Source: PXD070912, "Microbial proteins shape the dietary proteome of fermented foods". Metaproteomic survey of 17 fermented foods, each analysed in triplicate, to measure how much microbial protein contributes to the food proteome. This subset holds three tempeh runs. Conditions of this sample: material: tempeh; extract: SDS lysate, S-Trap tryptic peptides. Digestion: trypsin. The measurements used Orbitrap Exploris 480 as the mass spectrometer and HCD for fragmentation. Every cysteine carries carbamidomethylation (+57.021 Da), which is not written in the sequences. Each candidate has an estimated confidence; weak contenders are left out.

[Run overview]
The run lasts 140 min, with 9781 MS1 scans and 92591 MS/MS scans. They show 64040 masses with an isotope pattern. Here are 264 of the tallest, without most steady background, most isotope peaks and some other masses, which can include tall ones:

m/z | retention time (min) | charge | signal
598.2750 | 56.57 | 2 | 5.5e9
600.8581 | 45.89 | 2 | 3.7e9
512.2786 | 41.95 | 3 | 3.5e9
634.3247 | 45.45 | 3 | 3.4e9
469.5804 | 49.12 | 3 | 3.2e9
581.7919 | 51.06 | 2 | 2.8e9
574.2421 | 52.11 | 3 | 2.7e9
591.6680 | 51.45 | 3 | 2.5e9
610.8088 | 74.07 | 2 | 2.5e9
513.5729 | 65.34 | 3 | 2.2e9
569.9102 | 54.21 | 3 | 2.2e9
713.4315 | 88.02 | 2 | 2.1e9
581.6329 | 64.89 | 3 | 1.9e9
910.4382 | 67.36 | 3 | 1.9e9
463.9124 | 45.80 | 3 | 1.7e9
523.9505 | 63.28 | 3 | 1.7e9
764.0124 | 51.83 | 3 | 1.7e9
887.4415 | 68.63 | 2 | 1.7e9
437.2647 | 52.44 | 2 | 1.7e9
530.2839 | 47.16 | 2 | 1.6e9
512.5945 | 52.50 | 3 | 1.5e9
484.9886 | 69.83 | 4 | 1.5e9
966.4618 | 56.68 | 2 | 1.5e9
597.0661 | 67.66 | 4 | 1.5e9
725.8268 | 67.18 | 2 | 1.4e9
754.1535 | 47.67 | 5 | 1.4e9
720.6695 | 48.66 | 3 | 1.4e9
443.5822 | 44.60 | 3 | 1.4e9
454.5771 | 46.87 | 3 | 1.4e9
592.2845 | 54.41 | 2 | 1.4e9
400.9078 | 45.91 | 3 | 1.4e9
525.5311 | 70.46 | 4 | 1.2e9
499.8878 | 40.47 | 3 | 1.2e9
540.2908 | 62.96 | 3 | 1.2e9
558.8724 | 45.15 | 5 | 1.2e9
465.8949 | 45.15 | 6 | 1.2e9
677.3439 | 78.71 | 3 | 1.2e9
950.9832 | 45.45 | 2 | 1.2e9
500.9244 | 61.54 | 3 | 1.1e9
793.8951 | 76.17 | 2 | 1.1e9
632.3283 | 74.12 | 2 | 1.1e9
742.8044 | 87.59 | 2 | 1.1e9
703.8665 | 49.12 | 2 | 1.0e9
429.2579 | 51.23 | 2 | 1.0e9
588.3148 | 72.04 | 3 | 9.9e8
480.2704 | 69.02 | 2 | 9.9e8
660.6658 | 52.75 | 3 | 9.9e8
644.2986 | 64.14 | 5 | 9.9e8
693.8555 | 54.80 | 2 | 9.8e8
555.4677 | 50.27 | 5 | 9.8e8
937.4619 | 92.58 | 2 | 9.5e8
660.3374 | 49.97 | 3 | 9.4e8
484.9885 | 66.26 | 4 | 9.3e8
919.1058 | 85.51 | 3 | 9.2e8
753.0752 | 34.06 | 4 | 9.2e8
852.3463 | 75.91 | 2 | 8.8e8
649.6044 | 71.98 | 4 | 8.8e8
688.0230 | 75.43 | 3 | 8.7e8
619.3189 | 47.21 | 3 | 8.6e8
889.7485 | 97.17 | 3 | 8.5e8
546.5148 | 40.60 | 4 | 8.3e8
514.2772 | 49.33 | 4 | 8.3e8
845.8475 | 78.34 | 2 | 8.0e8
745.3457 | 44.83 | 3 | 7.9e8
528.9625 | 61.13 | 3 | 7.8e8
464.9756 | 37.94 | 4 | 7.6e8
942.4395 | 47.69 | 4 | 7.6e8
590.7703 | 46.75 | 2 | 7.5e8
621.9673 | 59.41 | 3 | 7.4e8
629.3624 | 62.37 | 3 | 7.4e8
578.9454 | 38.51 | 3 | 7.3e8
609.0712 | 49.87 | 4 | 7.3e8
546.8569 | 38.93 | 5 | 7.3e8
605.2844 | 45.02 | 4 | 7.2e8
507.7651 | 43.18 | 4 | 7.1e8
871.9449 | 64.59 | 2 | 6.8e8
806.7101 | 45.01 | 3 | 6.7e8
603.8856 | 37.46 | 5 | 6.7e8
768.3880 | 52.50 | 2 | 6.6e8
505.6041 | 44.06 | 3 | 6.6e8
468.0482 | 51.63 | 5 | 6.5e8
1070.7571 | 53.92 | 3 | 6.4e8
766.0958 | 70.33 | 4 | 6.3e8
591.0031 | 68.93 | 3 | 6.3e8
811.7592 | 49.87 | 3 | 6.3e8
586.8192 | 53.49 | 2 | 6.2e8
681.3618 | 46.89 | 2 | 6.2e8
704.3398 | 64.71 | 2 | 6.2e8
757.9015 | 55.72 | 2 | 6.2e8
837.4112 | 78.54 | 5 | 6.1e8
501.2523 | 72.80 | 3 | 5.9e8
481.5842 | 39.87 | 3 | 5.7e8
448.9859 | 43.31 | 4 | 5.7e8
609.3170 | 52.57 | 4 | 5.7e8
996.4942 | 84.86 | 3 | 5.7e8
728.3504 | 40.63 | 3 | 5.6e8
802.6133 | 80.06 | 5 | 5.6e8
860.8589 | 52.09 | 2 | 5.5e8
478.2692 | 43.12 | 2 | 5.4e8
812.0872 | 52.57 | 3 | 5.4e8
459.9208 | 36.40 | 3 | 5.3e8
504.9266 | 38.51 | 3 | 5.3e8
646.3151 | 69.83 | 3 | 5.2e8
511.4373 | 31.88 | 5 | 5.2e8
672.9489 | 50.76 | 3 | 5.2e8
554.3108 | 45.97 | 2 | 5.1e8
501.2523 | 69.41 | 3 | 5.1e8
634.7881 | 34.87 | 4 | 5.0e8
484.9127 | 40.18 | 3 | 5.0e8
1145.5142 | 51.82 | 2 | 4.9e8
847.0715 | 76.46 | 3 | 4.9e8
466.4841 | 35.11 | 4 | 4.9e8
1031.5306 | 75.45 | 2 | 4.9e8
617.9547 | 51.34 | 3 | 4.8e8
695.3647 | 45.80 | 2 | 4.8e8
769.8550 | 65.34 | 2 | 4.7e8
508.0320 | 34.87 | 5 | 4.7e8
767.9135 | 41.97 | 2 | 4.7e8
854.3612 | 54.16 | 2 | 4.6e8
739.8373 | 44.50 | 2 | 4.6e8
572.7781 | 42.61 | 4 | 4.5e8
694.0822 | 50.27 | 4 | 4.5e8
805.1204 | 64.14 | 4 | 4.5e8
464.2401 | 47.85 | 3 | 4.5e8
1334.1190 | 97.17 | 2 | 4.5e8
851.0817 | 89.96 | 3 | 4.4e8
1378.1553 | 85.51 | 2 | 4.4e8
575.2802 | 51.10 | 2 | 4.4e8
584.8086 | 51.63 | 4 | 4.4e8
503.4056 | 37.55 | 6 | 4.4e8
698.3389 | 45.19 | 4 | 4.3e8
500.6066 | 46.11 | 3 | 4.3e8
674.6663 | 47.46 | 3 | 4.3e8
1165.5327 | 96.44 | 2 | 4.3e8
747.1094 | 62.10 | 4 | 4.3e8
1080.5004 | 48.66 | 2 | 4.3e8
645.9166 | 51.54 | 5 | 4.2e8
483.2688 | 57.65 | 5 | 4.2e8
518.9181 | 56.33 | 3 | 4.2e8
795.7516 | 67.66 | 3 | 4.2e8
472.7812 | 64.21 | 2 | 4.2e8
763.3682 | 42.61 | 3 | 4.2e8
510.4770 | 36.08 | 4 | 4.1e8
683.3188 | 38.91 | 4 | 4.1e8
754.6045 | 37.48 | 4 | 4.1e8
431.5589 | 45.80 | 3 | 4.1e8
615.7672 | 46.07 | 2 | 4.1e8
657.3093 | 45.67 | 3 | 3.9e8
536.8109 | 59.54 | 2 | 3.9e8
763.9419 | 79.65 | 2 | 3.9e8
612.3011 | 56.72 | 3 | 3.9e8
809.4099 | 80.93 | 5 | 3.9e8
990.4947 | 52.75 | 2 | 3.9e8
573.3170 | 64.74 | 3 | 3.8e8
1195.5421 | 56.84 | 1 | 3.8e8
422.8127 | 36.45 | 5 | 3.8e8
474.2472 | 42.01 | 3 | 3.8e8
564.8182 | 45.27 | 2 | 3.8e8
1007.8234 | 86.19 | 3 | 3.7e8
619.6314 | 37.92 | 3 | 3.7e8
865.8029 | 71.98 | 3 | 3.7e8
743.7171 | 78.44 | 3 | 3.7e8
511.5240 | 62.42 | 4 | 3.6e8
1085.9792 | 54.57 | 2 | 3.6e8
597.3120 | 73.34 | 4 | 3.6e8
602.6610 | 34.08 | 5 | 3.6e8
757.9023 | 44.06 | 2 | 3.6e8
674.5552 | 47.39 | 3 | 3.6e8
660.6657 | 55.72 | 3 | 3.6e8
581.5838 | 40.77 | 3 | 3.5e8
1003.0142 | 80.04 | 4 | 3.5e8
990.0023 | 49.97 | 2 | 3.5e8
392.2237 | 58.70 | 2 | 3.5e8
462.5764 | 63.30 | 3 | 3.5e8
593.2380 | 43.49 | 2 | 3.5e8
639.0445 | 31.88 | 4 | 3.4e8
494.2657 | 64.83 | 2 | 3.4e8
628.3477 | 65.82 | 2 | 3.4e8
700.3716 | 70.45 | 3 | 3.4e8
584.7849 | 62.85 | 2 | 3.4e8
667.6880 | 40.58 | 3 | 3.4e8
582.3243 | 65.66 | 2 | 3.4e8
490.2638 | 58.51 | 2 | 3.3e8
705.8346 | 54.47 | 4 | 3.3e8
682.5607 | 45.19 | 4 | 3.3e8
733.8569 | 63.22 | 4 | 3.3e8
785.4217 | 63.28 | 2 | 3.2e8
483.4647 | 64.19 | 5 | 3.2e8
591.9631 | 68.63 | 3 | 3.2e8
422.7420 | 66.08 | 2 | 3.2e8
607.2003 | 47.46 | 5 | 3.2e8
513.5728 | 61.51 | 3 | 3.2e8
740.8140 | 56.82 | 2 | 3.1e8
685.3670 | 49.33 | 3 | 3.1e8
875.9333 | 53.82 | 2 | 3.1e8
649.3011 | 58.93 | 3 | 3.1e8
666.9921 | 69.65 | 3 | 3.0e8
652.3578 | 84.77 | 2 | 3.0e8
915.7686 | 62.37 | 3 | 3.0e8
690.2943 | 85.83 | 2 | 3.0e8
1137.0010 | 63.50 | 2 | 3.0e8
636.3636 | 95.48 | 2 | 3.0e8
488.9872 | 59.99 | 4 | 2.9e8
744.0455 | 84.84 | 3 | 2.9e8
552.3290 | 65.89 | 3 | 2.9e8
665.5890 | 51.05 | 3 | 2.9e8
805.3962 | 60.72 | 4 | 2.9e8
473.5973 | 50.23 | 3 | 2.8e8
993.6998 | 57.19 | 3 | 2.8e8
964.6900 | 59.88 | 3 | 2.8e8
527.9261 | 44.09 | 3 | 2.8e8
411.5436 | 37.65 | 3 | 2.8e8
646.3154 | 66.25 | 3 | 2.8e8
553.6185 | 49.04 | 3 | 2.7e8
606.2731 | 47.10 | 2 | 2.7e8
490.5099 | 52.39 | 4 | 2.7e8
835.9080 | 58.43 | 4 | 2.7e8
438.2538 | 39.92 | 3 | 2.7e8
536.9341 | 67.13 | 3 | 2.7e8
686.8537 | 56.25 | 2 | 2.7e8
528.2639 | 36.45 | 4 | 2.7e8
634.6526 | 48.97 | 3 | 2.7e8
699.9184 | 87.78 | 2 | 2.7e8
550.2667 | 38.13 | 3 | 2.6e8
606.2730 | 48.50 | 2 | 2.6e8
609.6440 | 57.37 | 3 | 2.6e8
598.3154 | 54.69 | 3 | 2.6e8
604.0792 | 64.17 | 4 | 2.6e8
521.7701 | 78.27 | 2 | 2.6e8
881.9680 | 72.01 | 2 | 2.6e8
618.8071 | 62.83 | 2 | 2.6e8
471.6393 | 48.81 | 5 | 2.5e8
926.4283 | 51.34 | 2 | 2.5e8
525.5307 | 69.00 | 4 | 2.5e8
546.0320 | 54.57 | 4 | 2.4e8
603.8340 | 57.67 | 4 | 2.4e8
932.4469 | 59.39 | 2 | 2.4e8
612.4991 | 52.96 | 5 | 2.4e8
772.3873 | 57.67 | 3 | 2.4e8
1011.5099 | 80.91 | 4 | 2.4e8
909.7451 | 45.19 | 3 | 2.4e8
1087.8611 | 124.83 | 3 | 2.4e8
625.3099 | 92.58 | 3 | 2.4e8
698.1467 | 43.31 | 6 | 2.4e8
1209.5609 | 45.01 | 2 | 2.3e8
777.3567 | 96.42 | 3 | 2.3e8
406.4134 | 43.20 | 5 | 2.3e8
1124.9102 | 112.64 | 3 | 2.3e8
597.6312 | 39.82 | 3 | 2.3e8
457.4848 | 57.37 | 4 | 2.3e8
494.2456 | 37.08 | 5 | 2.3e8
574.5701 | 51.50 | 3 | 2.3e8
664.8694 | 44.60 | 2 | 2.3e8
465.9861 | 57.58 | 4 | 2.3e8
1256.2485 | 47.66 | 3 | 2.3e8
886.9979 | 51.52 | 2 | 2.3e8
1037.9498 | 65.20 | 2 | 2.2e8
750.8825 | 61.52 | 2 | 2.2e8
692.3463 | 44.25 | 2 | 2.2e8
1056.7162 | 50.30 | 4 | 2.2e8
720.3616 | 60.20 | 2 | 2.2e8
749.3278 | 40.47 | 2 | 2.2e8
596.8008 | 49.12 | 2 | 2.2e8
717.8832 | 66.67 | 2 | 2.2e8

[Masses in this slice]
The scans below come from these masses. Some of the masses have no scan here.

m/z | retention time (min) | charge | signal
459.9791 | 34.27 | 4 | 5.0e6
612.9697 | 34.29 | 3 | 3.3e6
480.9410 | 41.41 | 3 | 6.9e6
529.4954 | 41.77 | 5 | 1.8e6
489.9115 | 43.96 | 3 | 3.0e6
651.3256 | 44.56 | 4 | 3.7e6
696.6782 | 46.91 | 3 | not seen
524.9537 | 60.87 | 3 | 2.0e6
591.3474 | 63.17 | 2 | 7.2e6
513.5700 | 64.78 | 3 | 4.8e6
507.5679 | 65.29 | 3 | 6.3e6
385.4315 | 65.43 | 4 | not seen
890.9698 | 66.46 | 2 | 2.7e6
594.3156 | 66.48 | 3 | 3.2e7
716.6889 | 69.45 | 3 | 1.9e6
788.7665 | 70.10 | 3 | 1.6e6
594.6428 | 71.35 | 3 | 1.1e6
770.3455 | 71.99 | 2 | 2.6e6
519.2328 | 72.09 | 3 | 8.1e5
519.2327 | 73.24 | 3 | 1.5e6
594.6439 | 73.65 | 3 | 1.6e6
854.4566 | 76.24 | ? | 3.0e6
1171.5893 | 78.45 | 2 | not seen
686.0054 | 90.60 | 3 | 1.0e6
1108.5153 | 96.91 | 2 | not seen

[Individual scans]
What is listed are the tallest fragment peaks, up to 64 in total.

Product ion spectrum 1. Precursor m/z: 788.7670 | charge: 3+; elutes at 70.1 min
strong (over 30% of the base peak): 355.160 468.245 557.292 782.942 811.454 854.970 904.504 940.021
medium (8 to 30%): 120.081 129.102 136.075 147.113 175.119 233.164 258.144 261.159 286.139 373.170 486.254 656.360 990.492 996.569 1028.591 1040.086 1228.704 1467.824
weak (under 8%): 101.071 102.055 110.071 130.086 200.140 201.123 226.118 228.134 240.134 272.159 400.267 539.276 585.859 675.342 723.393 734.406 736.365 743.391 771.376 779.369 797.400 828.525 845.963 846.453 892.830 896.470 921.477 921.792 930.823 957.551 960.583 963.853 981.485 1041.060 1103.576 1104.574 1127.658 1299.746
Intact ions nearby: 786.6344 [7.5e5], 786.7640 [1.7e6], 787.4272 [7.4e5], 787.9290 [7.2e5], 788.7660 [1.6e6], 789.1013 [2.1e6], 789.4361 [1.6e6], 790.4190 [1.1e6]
Candidates:
  (ac)-SGVSLAVSGPPAATVAEAAGTKPKR (confident, 99%)
Assignments:
  102.055 a1
  175.119 y1
  201.123 internal SL
  240.134 internal PAA
  258.144 a3
  272.159 internal SLA
  286.139 b3
  355.160 b4-H2O
  373.170 b4
  400.267 y3
  468.245 b5-H2O
  486.254 b5
  539.276 b6-H2O
  557.292 b6
  656.360 b7
  743.391 b8
  782.942 y16^2
  811.454 y17^2
  845.963 y18-H2O^2
  846.453 y18-NH3^2
  854.970 y18^2
  904.504 y19^2
  940.021 y20^2
  957.551 y9
  996.569 y21^2
  1028.591 y10
  1040.086 y22^2
  1127.658 y11
  1228.704 y12
  1299.746 y13
  1467.824 y15

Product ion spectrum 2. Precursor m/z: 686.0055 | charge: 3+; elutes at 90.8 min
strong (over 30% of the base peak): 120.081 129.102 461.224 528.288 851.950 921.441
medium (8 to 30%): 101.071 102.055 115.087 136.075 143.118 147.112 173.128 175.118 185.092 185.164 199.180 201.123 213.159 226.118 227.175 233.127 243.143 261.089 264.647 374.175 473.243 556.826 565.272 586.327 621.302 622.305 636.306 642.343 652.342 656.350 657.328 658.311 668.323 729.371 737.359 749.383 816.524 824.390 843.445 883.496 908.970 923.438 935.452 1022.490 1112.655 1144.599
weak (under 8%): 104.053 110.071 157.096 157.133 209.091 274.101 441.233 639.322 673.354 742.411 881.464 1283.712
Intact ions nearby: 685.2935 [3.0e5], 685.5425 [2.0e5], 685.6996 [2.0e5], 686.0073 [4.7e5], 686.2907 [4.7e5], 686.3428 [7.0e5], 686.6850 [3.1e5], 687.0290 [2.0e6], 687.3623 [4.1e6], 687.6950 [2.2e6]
Candidates:
  IVMELYADVTPSTAENFR (confident, 99%)
Assignments:
  102.055 immonium E
  104.053 immonium M
  120.081 immonium F
  136.075 immonium Y
  175.118 y1
  185.164 a2
  213.159 b2
  374.175 internal MEL
  461.224 y8^2
  473.243 b4
  565.272 y4
  586.327 b5
  636.306 y5
  737.359 y6
  749.383 b6
  824.390 y7
  921.441 y8
  935.452 b8
  1022.490 y9

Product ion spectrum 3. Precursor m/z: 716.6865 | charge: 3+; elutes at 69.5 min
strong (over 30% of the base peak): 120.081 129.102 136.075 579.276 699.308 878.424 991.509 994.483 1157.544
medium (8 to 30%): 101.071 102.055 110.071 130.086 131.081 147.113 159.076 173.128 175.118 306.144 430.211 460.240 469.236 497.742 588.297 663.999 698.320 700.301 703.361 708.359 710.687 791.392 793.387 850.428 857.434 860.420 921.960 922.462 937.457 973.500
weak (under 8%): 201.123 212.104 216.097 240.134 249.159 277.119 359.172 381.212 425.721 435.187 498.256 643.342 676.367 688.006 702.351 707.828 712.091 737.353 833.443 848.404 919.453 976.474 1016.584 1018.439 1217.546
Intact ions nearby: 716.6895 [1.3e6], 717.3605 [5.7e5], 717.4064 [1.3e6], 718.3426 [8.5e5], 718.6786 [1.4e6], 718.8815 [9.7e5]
Candidates:
  SAFEKLDSIYGSFDKPSEK (confident, 99%)
Assignments:
  102.055 immonium E
  120.081 immonium F
  129.102 y1-H2O
  130.086 y1-NH3
  131.081 a2
  136.075 immonium Y
  147.113 y1
  159.076 b2
  173.128 internal SI-CO
  201.123 internal SI
  277.119 internal FE
  306.144 b3
  425.721 y7^2
  435.187 b4
  460.240 y4
  469.236 y8^2
  497.742 y9^2
  579.276 y10^2
  663.999 y17^3
  676.367 b6
  703.361 y6
  710.687 p-H2O^3
  791.392 b7
  793.387 y14^2
  850.428 y7
  857.434 y15^2
  860.420 b8-H2O
  878.424 b8
  919.453 y8-H2O
  921.960 y16^2
  922.462 y16^2+i
  937.457 y8
  973.500 b9-H2O
  976.474 y9-H2O
  991.509 b9
  994.483 y9
  1157.544 y10

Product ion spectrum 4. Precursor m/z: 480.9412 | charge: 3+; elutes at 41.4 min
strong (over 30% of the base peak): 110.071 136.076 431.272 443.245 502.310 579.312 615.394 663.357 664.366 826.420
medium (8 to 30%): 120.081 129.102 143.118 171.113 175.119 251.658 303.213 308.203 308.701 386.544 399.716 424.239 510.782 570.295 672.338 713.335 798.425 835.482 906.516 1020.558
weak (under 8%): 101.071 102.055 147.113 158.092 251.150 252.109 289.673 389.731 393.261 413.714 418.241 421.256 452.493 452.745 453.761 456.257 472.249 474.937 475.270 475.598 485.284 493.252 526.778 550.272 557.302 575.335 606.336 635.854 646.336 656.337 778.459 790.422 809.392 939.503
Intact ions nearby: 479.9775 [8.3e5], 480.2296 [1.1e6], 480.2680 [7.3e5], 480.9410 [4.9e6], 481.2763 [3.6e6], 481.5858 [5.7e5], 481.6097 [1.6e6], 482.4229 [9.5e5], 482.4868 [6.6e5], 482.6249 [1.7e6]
Candidates:
  LGLHNAGYLAQKR (confident, 99%)
Assignments:
  101.071 immonium Q
  110.071 immonium H
  136.076 immonium Y
  143.118 a2
  158.092 y1-NH3
  171.113 b2
  175.119 y1
  251.150 internal LH
  251.658 y4^2
  252.109 internal HN
  303.213 y2
  308.203 y5^2
  386.544 y10^3
  389.731 y6^2
  393.261 a4
  413.714 b8^2
  418.241 y7^2
  421.256 b4
  424.239 y11^3
  431.272 y3
  443.245 y12^3
  453.761 y8^2
  474.937 p-H2O^3
  475.270 p-H2O^3+i
  485.284 y4-NH3
  502.310 y4
  510.782 y9^2
  579.312 y10^2
  606.336 b6
  615.394 y5
  635.854 y11^2
  646.336 b7-NH3
  663.357 b7
  664.366 y12^2
  778.459 y6
  798.425 a8
  809.392 b8-NH3
  826.420 b8
  835.482 y7
  906.516 y8
  939.503 b9
  1020.558 y9

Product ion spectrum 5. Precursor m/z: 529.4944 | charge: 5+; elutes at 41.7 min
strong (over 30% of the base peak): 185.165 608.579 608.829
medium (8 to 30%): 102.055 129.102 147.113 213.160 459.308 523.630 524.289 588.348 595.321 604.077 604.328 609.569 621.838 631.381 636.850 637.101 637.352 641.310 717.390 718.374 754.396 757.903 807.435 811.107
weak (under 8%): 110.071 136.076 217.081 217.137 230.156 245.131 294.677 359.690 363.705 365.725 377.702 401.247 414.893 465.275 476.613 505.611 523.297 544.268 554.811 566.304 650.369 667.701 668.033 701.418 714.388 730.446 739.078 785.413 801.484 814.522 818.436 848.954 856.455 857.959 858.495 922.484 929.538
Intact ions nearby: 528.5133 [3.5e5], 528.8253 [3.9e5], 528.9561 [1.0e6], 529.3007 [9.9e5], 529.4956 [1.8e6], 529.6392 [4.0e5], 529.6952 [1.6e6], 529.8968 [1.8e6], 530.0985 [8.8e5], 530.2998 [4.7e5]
Candidates:
  VISETLHKKEVHPVEVTEEGVRK (probable, 90%)
Assignments:
  102.055 immonium E
  110.071 immonium H
  129.102 y1-H2O
  147.113 y1
  185.165 a2
  213.160 b2
  230.156 y4^2
  294.677 y5^2
  414.893 y11^3
  459.308 y4
  523.297 internal HKKE
  588.348 y5
  621.838 y11^2
  667.701 y17^3
  668.033 y17^3+i
  717.390 y6
  739.078 y19^3
  811.107 y21^3
  818.436 y7

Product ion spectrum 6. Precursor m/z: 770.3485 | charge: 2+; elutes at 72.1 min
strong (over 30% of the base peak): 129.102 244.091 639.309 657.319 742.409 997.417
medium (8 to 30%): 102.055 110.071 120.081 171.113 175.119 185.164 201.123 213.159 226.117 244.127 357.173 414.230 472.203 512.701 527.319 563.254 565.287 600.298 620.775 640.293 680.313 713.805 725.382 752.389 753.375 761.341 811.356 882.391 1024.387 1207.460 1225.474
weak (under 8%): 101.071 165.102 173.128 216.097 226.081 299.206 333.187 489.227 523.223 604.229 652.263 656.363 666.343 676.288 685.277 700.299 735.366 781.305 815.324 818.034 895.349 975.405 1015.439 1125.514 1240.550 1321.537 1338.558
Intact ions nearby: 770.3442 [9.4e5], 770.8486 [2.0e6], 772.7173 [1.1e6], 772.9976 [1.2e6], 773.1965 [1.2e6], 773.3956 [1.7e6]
Candidates:
  IGEN(deam)KDAMDGWFR (confident, 99%)
Assignments:
  102.055 immonium E
  120.081 immonium F
  171.113 b2
  175.119 y1
  563.254 y9^2
  565.287 y4
  620.775 y10^2
  640.293 b6-H2O
  676.288 y11-H2O^2
  680.313 y5
  713.805 y12^2
  761.341 p-H2O^2
  811.356 y6
  882.391 y7
  975.405 b9
  997.417 y8
  1125.514 y9
  1240.550 y10

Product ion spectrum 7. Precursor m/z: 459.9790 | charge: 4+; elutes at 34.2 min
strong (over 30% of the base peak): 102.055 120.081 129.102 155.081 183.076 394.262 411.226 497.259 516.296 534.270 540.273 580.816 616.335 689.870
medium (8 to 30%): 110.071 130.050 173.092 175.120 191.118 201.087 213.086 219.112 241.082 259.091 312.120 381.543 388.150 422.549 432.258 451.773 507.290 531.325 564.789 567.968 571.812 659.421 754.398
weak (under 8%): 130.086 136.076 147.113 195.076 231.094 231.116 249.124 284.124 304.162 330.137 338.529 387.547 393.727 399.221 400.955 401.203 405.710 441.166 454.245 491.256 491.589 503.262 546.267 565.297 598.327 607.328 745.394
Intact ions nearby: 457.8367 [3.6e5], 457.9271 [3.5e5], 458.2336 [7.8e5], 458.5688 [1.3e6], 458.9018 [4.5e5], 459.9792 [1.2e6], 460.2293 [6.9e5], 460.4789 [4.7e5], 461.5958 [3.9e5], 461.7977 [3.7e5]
Candidates:
  EAEEFAEEDKKVKER (confident, 99%)
Assignments:
  102.055 a1
  120.081 immonium F
  173.092 a2
  175.120 y1
  183.076 b2-H2O
  191.118 internal FA-CO
  201.087 b2
  219.112 internal FA
  241.082 internal EE-H2O
  259.091 internal EE
  304.162 y2
  312.120 b3-H2O
  387.547 y9^3
  394.262 y6^2
  411.226 y10^3
  432.258 y3
  451.773 y7^2
  503.262 y12^3
  507.290 y8-H2O^2
  516.296 y8^2
  531.325 y4
  571.812 y9-H2O^2
  580.816 y9^2
  607.328 y10-H2O^2
  616.335 y10^2
  659.421 y5
  689.870 y11^2
  754.398 y12^2

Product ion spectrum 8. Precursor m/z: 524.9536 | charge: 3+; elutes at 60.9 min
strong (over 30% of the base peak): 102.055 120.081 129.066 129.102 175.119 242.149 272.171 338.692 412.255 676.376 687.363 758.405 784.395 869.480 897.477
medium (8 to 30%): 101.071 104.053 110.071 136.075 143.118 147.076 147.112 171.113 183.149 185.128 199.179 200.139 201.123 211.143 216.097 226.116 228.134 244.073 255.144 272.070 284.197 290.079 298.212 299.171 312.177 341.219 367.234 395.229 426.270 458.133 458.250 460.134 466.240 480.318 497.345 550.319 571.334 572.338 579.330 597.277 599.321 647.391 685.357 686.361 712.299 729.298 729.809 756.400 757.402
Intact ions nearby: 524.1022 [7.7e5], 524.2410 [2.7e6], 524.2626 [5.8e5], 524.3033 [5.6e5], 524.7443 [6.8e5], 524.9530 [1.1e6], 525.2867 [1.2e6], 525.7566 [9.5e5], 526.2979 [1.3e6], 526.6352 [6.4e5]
Candidates:
  AEREALGGLPLYQR (probable, 90%)
Assignments:
  101.071 immonium Q
  102.055 immonium E
  136.075 immonium Y
  175.119 y1
  228.134 internal LGG
  242.149 internal ALG
  299.171 internal ALGG
  338.692 y5^2
  341.219 internal LGGL
  395.229 y6^2
  466.240 y3
  676.376 y5
  756.400 a8
  784.395 b8
  869.480 a9
  897.477 b9

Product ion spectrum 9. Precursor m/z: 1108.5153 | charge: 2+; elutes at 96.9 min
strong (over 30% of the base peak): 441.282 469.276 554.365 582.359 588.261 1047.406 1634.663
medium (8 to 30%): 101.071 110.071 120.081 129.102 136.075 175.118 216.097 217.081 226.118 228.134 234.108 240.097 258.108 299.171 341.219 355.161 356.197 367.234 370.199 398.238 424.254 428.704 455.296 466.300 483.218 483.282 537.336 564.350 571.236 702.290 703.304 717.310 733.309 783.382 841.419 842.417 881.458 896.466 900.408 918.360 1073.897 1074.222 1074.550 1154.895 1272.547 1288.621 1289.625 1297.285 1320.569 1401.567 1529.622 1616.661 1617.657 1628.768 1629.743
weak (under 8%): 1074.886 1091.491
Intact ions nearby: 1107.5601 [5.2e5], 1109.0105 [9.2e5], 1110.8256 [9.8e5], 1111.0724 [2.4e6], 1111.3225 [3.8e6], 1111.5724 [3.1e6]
Candidates:
  GALGVAIPGCPETFEEPQEQS (probable, 90%)
Assignments:
  101.071 a2
  120.081 immonium F
  216.097 y2-H2O
  217.081 y2-NH3
  226.118 internal PQ
  228.134 internal GVA
  234.108 y2
  240.097 internal QE-H2O
  258.108 internal QE
  299.171 b4
  341.219 internal ALGV
  355.161 internal EPQ
  398.238 b5
  441.282 a6
  469.276 b6
  483.218 internal PQEQ
  554.365 a7
  564.350 b7-H2O
  571.236 y5-NH3
  582.359 b7
  588.261 y5
  717.310 y6
  896.466 b10
  1320.569 y11
  1616.661 y14-H2O
  1617.657 y14-H2O+i
  1628.768 b16
  1634.663 y14

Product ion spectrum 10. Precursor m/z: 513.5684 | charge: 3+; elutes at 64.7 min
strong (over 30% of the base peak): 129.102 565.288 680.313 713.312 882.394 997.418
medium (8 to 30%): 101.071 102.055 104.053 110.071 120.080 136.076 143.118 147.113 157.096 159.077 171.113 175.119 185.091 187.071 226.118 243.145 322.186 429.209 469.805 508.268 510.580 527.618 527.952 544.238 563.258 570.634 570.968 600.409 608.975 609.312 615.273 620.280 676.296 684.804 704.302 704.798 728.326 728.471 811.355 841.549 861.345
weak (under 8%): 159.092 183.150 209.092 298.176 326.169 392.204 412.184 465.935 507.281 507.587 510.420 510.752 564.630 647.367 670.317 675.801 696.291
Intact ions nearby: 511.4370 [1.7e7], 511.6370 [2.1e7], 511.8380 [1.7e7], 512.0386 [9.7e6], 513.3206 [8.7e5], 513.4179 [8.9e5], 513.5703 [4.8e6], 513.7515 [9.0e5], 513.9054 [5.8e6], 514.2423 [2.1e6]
Relative to scan 6, the neutral mass is about 1.00 Da lighter. The peaks in common include that scan's b2, y1, y4, y5, y6, y7, y8 and y9^2. Shifted by that mass, divided by the ion's charge: scan 6's y10^2 to 620.280, y12^2 to 713.312.
Candidates:
  IGENKDAMDGWFR (probable, 90%)
Assignments:
  102.055 immonium E
  104.053 immonium M
  120.080 immonium F
  143.118 a2
  159.077 internal GE-CO
  159.092 immonium W
  171.113 b2
  175.119 y1
  187.071 internal GE
  243.145 internal NK
  322.186 y2
  429.209 internal GENK
  508.268 y3
  563.258 y9^2
  565.288 y4
  620.280 y10^2
  675.801 y11-H2O^2
  676.296 y11-NH3^2
  680.313 y5
  684.804 y11^2
  704.302 y12-H2O^2
  704.798 y12-NH3^2
  713.312 y12^2
  811.355 y6
  882.394 y7
  997.418 y8

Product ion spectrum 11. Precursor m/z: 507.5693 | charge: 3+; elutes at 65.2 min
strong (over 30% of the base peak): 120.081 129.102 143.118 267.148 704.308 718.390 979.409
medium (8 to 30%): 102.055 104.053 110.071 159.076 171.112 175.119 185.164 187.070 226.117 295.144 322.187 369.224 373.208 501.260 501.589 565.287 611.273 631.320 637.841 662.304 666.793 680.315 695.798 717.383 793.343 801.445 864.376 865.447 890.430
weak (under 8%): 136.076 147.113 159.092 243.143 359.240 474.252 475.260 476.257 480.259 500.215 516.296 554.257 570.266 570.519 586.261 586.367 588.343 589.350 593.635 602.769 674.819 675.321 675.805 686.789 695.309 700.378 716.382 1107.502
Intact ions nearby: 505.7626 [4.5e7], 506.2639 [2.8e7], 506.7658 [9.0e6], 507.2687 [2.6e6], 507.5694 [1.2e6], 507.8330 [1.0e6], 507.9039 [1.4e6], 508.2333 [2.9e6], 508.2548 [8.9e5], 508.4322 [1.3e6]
Relative to scan 10, the neutral mass is about 18.00 Da lighter. Shared peaks include that scan's b2, y1, y2 and y4. Moved by the same mass, divided by the ion's charge: that scan's y5 to 662.304, y6 to 793.343, y7 to 864.376, y8 to 979.409, y9^2 to 554.257.
Candidates:
  IGENKDAMD(-h2o)GWFR (probable, 85%)
  none of these (unlikely, 15%)
Assignments:
  102.055 immonium E
  104.053 immonium M
  120.081 immonium F
  143.118 a2
  159.076 internal GE-CO
  159.092 immonium W
  171.112 b2
  175.119 y1
  187.070 internal GE
  243.143 internal NK
  322.187 y2
  554.257 y9^2
  565.287 y4
  602.769 y10-NH3^2
  611.273 y10^2
  662.304 y5
  666.793 y11-H2O^2
  695.309 y12-H2O^2
  695.798 y12-NH3^2
  704.308 y12^2
  793.343 y6
  864.376 y7
  979.409 y8
  1107.502 y9

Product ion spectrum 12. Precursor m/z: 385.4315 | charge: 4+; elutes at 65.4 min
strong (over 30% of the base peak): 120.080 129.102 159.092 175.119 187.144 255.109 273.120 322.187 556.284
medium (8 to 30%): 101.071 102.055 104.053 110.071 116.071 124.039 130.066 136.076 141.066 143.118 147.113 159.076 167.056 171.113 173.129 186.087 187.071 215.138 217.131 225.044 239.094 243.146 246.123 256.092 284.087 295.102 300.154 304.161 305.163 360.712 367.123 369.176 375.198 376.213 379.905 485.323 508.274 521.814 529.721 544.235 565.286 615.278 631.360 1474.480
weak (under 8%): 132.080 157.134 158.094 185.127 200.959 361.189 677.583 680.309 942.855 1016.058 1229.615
Same neutral mass as scan 10, in a different charge state. The peaks in common include scan 10's b2, y1, y2, y3, y4 and y5.
Candidates:
  IGENKDAMDGWFR (confident, 99%)
Assignments:
  102.055 immonium E
  104.053 immonium M
  120.080 immonium F
  143.118 a2
  158.094 y1-NH3
  159.092 immonium W
  171.113 b2
  175.119 y1
  246.123 y3-NH3^2
  300.154 b3
  305.163 y2-NH3
  322.187 y2
  508.274 y3
  565.286 y4
  680.309 y5

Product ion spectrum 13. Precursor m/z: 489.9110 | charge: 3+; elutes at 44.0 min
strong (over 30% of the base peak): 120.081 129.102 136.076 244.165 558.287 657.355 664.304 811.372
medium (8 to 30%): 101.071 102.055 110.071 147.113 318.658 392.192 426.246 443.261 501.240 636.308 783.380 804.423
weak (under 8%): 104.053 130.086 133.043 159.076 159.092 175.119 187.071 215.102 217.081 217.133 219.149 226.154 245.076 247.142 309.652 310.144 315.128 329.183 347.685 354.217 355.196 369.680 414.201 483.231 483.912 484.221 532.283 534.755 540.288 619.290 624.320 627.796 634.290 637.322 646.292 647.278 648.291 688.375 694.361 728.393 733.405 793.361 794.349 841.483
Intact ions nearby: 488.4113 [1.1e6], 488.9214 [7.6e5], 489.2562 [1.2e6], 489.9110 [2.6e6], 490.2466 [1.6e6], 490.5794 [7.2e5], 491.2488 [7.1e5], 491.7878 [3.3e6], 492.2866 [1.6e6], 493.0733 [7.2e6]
Candidates:
  QRESYFVDAQPK (confident, 99%)
Assignments:
  101.071 a1
  102.055 immonium E
  120.081 immonium F
  129.102 y1-H2O
  130.086 y1-NH3
  136.076 immonium Y
  147.113 y1
  159.076 internal DA-CO
  187.071 internal DA
  215.102 internal VD
  217.081 internal ES
  219.149 internal FV-CO
  226.154 y2-H2O
  244.165 y2
  247.142 internal FV
  315.128 internal DAQ
  329.183 y6^2
  355.196 y3-NH3
  443.261 y4
  483.231 b4-H2O
  483.912 p-H2O^3
  501.240 b4
  558.287 y5
  636.308 a5
  646.292 b5-H2O
  647.278 b5-NH3
  657.355 y6
  664.304 b5
  783.380 a6
  793.361 b6-H2O
  794.349 b6-NH3
  804.423 y7
  811.372 b6

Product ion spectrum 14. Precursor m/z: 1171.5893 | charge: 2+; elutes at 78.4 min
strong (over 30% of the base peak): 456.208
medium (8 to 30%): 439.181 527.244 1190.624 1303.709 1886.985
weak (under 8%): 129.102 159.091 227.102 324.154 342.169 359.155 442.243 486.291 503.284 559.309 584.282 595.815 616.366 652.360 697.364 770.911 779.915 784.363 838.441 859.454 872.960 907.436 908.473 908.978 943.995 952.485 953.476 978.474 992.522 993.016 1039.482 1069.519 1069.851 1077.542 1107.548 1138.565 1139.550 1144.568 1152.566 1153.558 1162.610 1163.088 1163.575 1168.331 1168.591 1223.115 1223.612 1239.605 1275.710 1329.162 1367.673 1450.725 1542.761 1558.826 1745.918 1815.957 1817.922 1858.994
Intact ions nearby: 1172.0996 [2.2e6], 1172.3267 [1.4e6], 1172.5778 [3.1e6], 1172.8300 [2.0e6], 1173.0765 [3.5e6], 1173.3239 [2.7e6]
Candidates:
  RAVDAQHEAVILPSAWAAPPEN (probable, 90%)
Assignments:
  159.091 immonium W
  227.102 internal PE
  324.154 internal PPE
  359.155 y3
  439.181 y4-NH3
  442.243 b4
  456.208 y4
  527.244 y5
  584.282 internal PSAWAA
  595.815 b11^2
  652.360 b12^2
  770.911 b15-H2O^2
  779.915 b15^2
  784.363 y7
  872.960 b16^2
  907.436 b8
  908.473 b17^2
  908.978 b17^2+i
  943.995 b18^2
  978.474 b9
  992.522 b19^2
  993.016 b19^2+i
  1039.482 y10
  1077.542 b10
  1152.566 y11
  1163.088 p-NH3^2
  1190.624 b11
  1275.710 a12
  1303.709 b12
  1558.826 b15
  1815.957 b17
  1858.994 a18
  1886.985 b18

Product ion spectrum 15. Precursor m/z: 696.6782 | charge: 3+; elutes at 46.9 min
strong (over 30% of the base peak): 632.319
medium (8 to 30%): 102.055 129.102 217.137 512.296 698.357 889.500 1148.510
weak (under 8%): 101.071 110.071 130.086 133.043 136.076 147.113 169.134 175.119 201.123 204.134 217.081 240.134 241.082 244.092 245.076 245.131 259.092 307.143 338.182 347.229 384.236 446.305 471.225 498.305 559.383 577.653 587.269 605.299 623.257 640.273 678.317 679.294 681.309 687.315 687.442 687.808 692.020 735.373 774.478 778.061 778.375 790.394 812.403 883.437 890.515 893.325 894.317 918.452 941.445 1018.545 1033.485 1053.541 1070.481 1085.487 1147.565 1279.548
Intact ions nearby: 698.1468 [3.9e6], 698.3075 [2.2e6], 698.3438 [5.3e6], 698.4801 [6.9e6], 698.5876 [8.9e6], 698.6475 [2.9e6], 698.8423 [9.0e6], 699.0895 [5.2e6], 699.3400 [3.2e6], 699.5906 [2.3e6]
Candidates:
  RNLQGENEEEDSGAIVTVK (confident, 99%)
Assignments:
  101.071 immonium Q
  102.055 immonium E
  129.102 y1-H2O
  130.086 y1-NH3
  147.113 y1
  347.229 y3
  384.236 b3
  471.225 b8^2
  512.296 b4
  559.383 y5
  687.442 y7
  698.357 b6
  774.478 y8
  812.403 b7
  889.500 y9
  941.445 b8
  1018.545 y10
  1070.481 b9

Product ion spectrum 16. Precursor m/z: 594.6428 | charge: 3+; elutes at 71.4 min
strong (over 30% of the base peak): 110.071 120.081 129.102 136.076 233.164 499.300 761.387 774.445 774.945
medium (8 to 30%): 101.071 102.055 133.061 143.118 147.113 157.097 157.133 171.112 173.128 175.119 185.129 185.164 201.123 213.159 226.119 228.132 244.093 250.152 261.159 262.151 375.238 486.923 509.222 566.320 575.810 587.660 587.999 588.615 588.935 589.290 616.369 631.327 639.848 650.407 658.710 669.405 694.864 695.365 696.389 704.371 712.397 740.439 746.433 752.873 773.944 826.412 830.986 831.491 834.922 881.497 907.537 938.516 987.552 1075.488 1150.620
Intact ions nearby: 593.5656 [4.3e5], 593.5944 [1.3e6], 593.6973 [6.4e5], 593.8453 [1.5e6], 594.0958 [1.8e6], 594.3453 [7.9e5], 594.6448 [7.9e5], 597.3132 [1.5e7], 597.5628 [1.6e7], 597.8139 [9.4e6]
Candidates:
  LFNQ(deam)QNEGSIFKISR (possible, 60%)
  LFN(deam)QQNEGSIFKISR (unlikely, 30%)
  LFNQQ(deam)NEGSIFKISR (unlikely, 10%)
Localization is not certain.
Assignments (best match):
  101.071 immonium Q
  102.055 immonium E
  120.081 immonium F
  175.119 y1
  233.164 a2
  261.159 b2
  262.151 y2
  375.238 y3
  575.810 y10^2
  631.327 y11-NH3^2
  639.848 y11^2
  650.407 y5
  695.365 y12-H2O^2
  704.371 y12^2
  752.873 y13-NH3^2
  761.387 y13^2
  826.412 y14-NH3^2
  834.922 y14^2
  907.537 y8
  1150.620 y10

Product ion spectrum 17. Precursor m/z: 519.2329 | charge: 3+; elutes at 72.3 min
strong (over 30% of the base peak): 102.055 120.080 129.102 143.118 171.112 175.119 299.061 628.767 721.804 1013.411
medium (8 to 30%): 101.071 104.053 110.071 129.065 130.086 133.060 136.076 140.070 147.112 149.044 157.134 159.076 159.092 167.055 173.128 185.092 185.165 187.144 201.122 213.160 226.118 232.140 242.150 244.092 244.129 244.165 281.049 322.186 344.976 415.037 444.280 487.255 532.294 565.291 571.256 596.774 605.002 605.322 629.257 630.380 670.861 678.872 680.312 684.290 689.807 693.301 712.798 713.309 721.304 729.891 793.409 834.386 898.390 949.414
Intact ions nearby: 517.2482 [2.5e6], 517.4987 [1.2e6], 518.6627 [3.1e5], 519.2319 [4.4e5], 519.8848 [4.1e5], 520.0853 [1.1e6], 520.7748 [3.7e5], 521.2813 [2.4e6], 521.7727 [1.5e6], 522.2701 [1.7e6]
Against scan 6, the neutral mass is about 15.99 Da heavier. Recurring here: that scan's b2, y1, y4 and y5. Shifted by that mass, divided by the ion's charge: scan 6's y7 to 898.390, y8 to 1013.411, y9^2 to 571.256, y10^2 to 628.767, y12^2 to 721.804.
Candidates:
  IGEN(deam)KDAM(ox)DGWFR (confident, 99%)
Assignments:
  102.055 immonium E
  104.053 immonium M
  120.080 immonium F
  143.118 a2
  159.092 immonium W
  171.112 b2
  175.119 y1
  322.186 y2
  565.291 y4
  571.256 y9^2
  596.774 y10-CH4SO^2
  628.767 y10^2
  680.312 y5
  684.290 y11-H2O^2
  712.798 y12-H2O^2
  721.804 y12^2
  834.386 y7-CH4SO
  898.390 y7
  949.414 y8-CH4SO
  1013.411 y8

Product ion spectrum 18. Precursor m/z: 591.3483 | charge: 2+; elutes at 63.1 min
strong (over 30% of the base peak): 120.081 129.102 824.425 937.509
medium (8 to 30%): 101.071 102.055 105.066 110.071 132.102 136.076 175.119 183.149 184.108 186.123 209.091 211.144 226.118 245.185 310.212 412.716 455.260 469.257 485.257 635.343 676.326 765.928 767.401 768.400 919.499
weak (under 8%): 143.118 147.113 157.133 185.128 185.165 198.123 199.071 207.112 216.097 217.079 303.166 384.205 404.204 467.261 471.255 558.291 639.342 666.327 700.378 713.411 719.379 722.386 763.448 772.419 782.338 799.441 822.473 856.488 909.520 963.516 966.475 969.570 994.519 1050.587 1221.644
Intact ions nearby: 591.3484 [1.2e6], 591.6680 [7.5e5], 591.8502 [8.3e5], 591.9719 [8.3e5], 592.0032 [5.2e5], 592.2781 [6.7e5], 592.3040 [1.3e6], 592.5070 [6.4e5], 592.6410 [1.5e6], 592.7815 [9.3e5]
Candidates:
  SSKPAPAQGLIL (confident, 99%)
Assignments:
  101.071 immonium Q
  132.102 y1
  245.185 y2
  303.166 b3
  384.205 b8^2
  404.204 b9-NH3^2
  412.716 b9^2
  467.261 internal PAQGL
  469.257 b10^2
  471.255 b5
  639.342 b7
  767.401 b8
  824.425 b9
  909.520 a10
  919.499 b10-H2O
  937.509 b10
  1050.587 b11

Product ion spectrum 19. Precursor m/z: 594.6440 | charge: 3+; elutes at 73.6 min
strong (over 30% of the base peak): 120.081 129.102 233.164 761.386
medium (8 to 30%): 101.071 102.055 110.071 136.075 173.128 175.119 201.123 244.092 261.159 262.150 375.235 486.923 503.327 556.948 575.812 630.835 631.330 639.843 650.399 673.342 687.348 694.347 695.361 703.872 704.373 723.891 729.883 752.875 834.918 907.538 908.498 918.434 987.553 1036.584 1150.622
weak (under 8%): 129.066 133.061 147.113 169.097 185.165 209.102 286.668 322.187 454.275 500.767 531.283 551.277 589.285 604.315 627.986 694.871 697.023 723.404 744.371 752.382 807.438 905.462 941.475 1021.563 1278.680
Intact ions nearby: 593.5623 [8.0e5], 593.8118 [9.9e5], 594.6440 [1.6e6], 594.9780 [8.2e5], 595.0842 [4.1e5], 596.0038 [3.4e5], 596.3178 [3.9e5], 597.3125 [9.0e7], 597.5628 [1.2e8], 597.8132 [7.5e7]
Candidates:
  LFN(deam)QQNEGSIFKISR (probable, 90%)
  LFNQ(deam)QNEGSIFKISR (unlikely, 10%)
Localization is not certain.
Assignments (best match):
  101.071 immonium Q
  102.055 immonium E
  120.081 immonium F
  173.128 internal SI-CO
  175.119 y1
  201.123 internal SI
  233.164 a2
  244.092 internal N(deam)Q
  261.159 b2
  262.150 y2
  375.235 y3
  454.275 y8^2
  503.327 y4
  556.948 y14^3
  575.812 y10^2
  630.835 y11-H2O^2
  631.330 y11-NH3^2
  639.843 y11^2
  650.399 y5
  694.871 y12-H2O^2
  695.361 y12-NH3^2
  703.872 y12^2
  704.373 y12^2+i
  752.382 b13-NH3^2
  752.875 y13-NH3^2
  761.386 y13^2
  834.918 y14^2
  907.538 y8
  1036.584 y9
  1150.622 y10
  1278.680 y11

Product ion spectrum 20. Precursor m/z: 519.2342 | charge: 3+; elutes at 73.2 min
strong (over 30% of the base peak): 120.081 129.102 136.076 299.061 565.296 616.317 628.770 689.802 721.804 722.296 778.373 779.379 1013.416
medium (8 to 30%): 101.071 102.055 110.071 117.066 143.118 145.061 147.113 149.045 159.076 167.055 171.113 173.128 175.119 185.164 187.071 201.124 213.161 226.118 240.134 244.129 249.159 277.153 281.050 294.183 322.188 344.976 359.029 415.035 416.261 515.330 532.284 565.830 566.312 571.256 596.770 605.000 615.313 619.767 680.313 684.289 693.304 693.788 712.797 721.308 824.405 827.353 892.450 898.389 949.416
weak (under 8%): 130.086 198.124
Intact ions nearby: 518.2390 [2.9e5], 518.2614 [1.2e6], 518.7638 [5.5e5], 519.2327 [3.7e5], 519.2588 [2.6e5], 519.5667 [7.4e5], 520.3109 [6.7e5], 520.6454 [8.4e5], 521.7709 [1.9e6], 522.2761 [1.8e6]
The same precursor as scan 17. The peaks in common include that scan's y2, y4, y5, y7, y8, y9^2, y10^2 and y12^2.
Candidates:
  IGEN(deam)KDAM(ox)DGWFR (confident, 99%)
Assignments:
  102.055 immonium E
  120.081 immonium F
  143.118 a2
  171.113 b2
  175.119 y1
  322.188 y2
  565.296 y4
  571.256 y9^2
  596.770 y10-CH4SO^2
  619.767 y10-H2O^2
  628.770 y10^2
  680.313 y5
  684.289 y11-H2O^2
  689.802 y12-CH4SO^2
  693.304 y11^2
  712.797 y12-H2O^2
  721.804 y12^2
  827.353 y6
  898.389 y7
  949.416 y8-CH4SO
  1013.416 y8

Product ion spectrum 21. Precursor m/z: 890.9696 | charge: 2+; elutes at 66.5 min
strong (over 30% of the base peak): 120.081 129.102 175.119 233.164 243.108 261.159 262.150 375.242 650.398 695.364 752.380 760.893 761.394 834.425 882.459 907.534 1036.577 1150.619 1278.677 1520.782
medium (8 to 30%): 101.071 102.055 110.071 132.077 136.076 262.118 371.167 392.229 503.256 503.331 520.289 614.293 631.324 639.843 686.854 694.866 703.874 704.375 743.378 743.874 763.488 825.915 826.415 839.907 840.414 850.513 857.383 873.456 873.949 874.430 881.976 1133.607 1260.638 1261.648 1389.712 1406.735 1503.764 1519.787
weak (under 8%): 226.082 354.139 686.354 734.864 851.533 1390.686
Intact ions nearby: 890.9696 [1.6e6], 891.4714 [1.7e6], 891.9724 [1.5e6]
Against scan 19, this peptide measures about 0.99 Da lighter. The peaks in common include scan 19's y4, y5, y8, y9, y10, y11, y11^2 and y12^2. Moved by the same mass, divided by the ion's charge: scan 19's y13^2 to 760.893, y14^2 to 834.425.
Candidates:
  LFNQQNEGSIFKISR (confident, 99%)
Assignments:
  101.071 immonium Q
  102.055 immonium E
  120.081 immonium F
  175.119 y1
  233.164 a2
  243.108 internal NQ
  261.159 b2
  262.118 internal FN
  262.150 y2
  371.167 internal NQQ
  503.256 b4
  503.331 y4
  614.293 b5-NH3
  631.324 b5
  639.843 y11^2
  650.398 y5
  694.866 y12-H2O^2
  695.364 y12-NH3^2
  703.874 y12^2
  704.375 y12^2+i
  752.380 y13-NH3^2
  760.893 y13^2
  761.394 y13^2+i
  763.488 y6
  825.915 y14-NH3^2
  826.415 y14-NH3^2+i
  834.425 y14^2
  850.513 y7
  857.383 b7-NH3
  882.459 p-NH3^2
  907.534 y8
  1036.577 y9
  1150.619 y10
  1261.648 y11-NH3
  1278.677 y11
  1389.712 y12-NH3
  1406.735 y12
  1503.764 y13-NH3
  1519.787 b13
  1520.782 y13

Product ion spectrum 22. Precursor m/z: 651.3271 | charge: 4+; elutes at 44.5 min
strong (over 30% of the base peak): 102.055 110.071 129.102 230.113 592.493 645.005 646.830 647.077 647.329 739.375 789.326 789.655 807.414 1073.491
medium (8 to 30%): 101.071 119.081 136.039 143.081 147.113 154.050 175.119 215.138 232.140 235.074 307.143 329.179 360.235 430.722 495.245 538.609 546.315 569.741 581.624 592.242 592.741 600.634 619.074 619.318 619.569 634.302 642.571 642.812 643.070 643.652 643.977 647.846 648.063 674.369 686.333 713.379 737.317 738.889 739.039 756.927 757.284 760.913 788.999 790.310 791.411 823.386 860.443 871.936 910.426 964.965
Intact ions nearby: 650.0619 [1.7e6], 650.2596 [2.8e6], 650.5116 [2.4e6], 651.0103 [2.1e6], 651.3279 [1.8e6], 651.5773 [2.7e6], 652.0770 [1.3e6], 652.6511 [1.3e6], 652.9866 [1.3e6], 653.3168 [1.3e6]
Candidates:
  ELQPRPFPRPEEHEGEQWKGR (probable, 90%)
Assignments:
  101.071 immonium Q
  102.055 a1
  110.071 immonium H
  175.119 y1
  215.138 a2
  232.140 y2
  329.179 y5-NH3^2
  360.235 y3
  430.722 y7^2
  495.245 y8^2
  538.609 b13^3
  546.315 y4
  581.624 b14^3
  600.634 b15^3
  643.652 b16^3
  646.830 p-H2O^4
  647.077 p-NH3^4
  647.329 p-NH3^4+i
  674.369 y5
  686.333 b17^3
  738.889 b12^2
  807.414 b13^2
  860.443 y7
  871.936 b14^2
  964.965 b16^2

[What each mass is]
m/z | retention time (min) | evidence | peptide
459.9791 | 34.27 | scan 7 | EAEEFAEEDKKVKER
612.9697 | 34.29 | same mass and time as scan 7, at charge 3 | EAEEFAEEDKKVKER
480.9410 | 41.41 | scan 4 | LGLHNAGYLAQKR
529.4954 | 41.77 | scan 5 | VISETLHKKEVHPVEVTEEGVRK
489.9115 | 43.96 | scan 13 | QRESYFVDAQPK
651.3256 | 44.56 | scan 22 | ELQPRPFPRPEEHEGEQWKGR
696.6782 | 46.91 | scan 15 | RNLQGENEEEDSGAIVTVK
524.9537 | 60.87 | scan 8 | AEREALGGLPLYQR
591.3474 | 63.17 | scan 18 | SSKPAPAQGLIL
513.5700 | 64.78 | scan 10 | IGENKDAMDGWFR
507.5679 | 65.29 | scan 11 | IGENKDAMD(-h2o)GWFR
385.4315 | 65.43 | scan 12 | IGENKDAMDGWFR
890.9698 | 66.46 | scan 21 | LFNQQNEGSIFKISR
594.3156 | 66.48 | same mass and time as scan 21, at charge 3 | LFNQQNEGSIFKISR
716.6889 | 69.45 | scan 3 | SAFEKLDSIYGSFDKPSEK
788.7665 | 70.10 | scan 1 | (ac)-SGVSLAVSGPPAATVAEAAGTKPKR
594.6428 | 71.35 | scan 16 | LFNQ(deam)QNEGSIFKISR (site uncertain)
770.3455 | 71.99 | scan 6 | IGEN(deam)KDAMDGWFR
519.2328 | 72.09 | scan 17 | IGEN(deam)KDAM(ox)DGWFR
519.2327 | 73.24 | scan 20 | IGEN(deam)KDAM(ox)DGWFR
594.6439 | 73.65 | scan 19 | LFN(deam)QQNEGSIFKISR (site uncertain)
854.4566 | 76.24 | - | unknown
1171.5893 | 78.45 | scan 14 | RAVDAQHEAVILPSAWAAPPEN
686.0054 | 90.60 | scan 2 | IVMELYADVTPSTAENFR
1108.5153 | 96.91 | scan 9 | GALGVAIPGCPETFEEPQEQS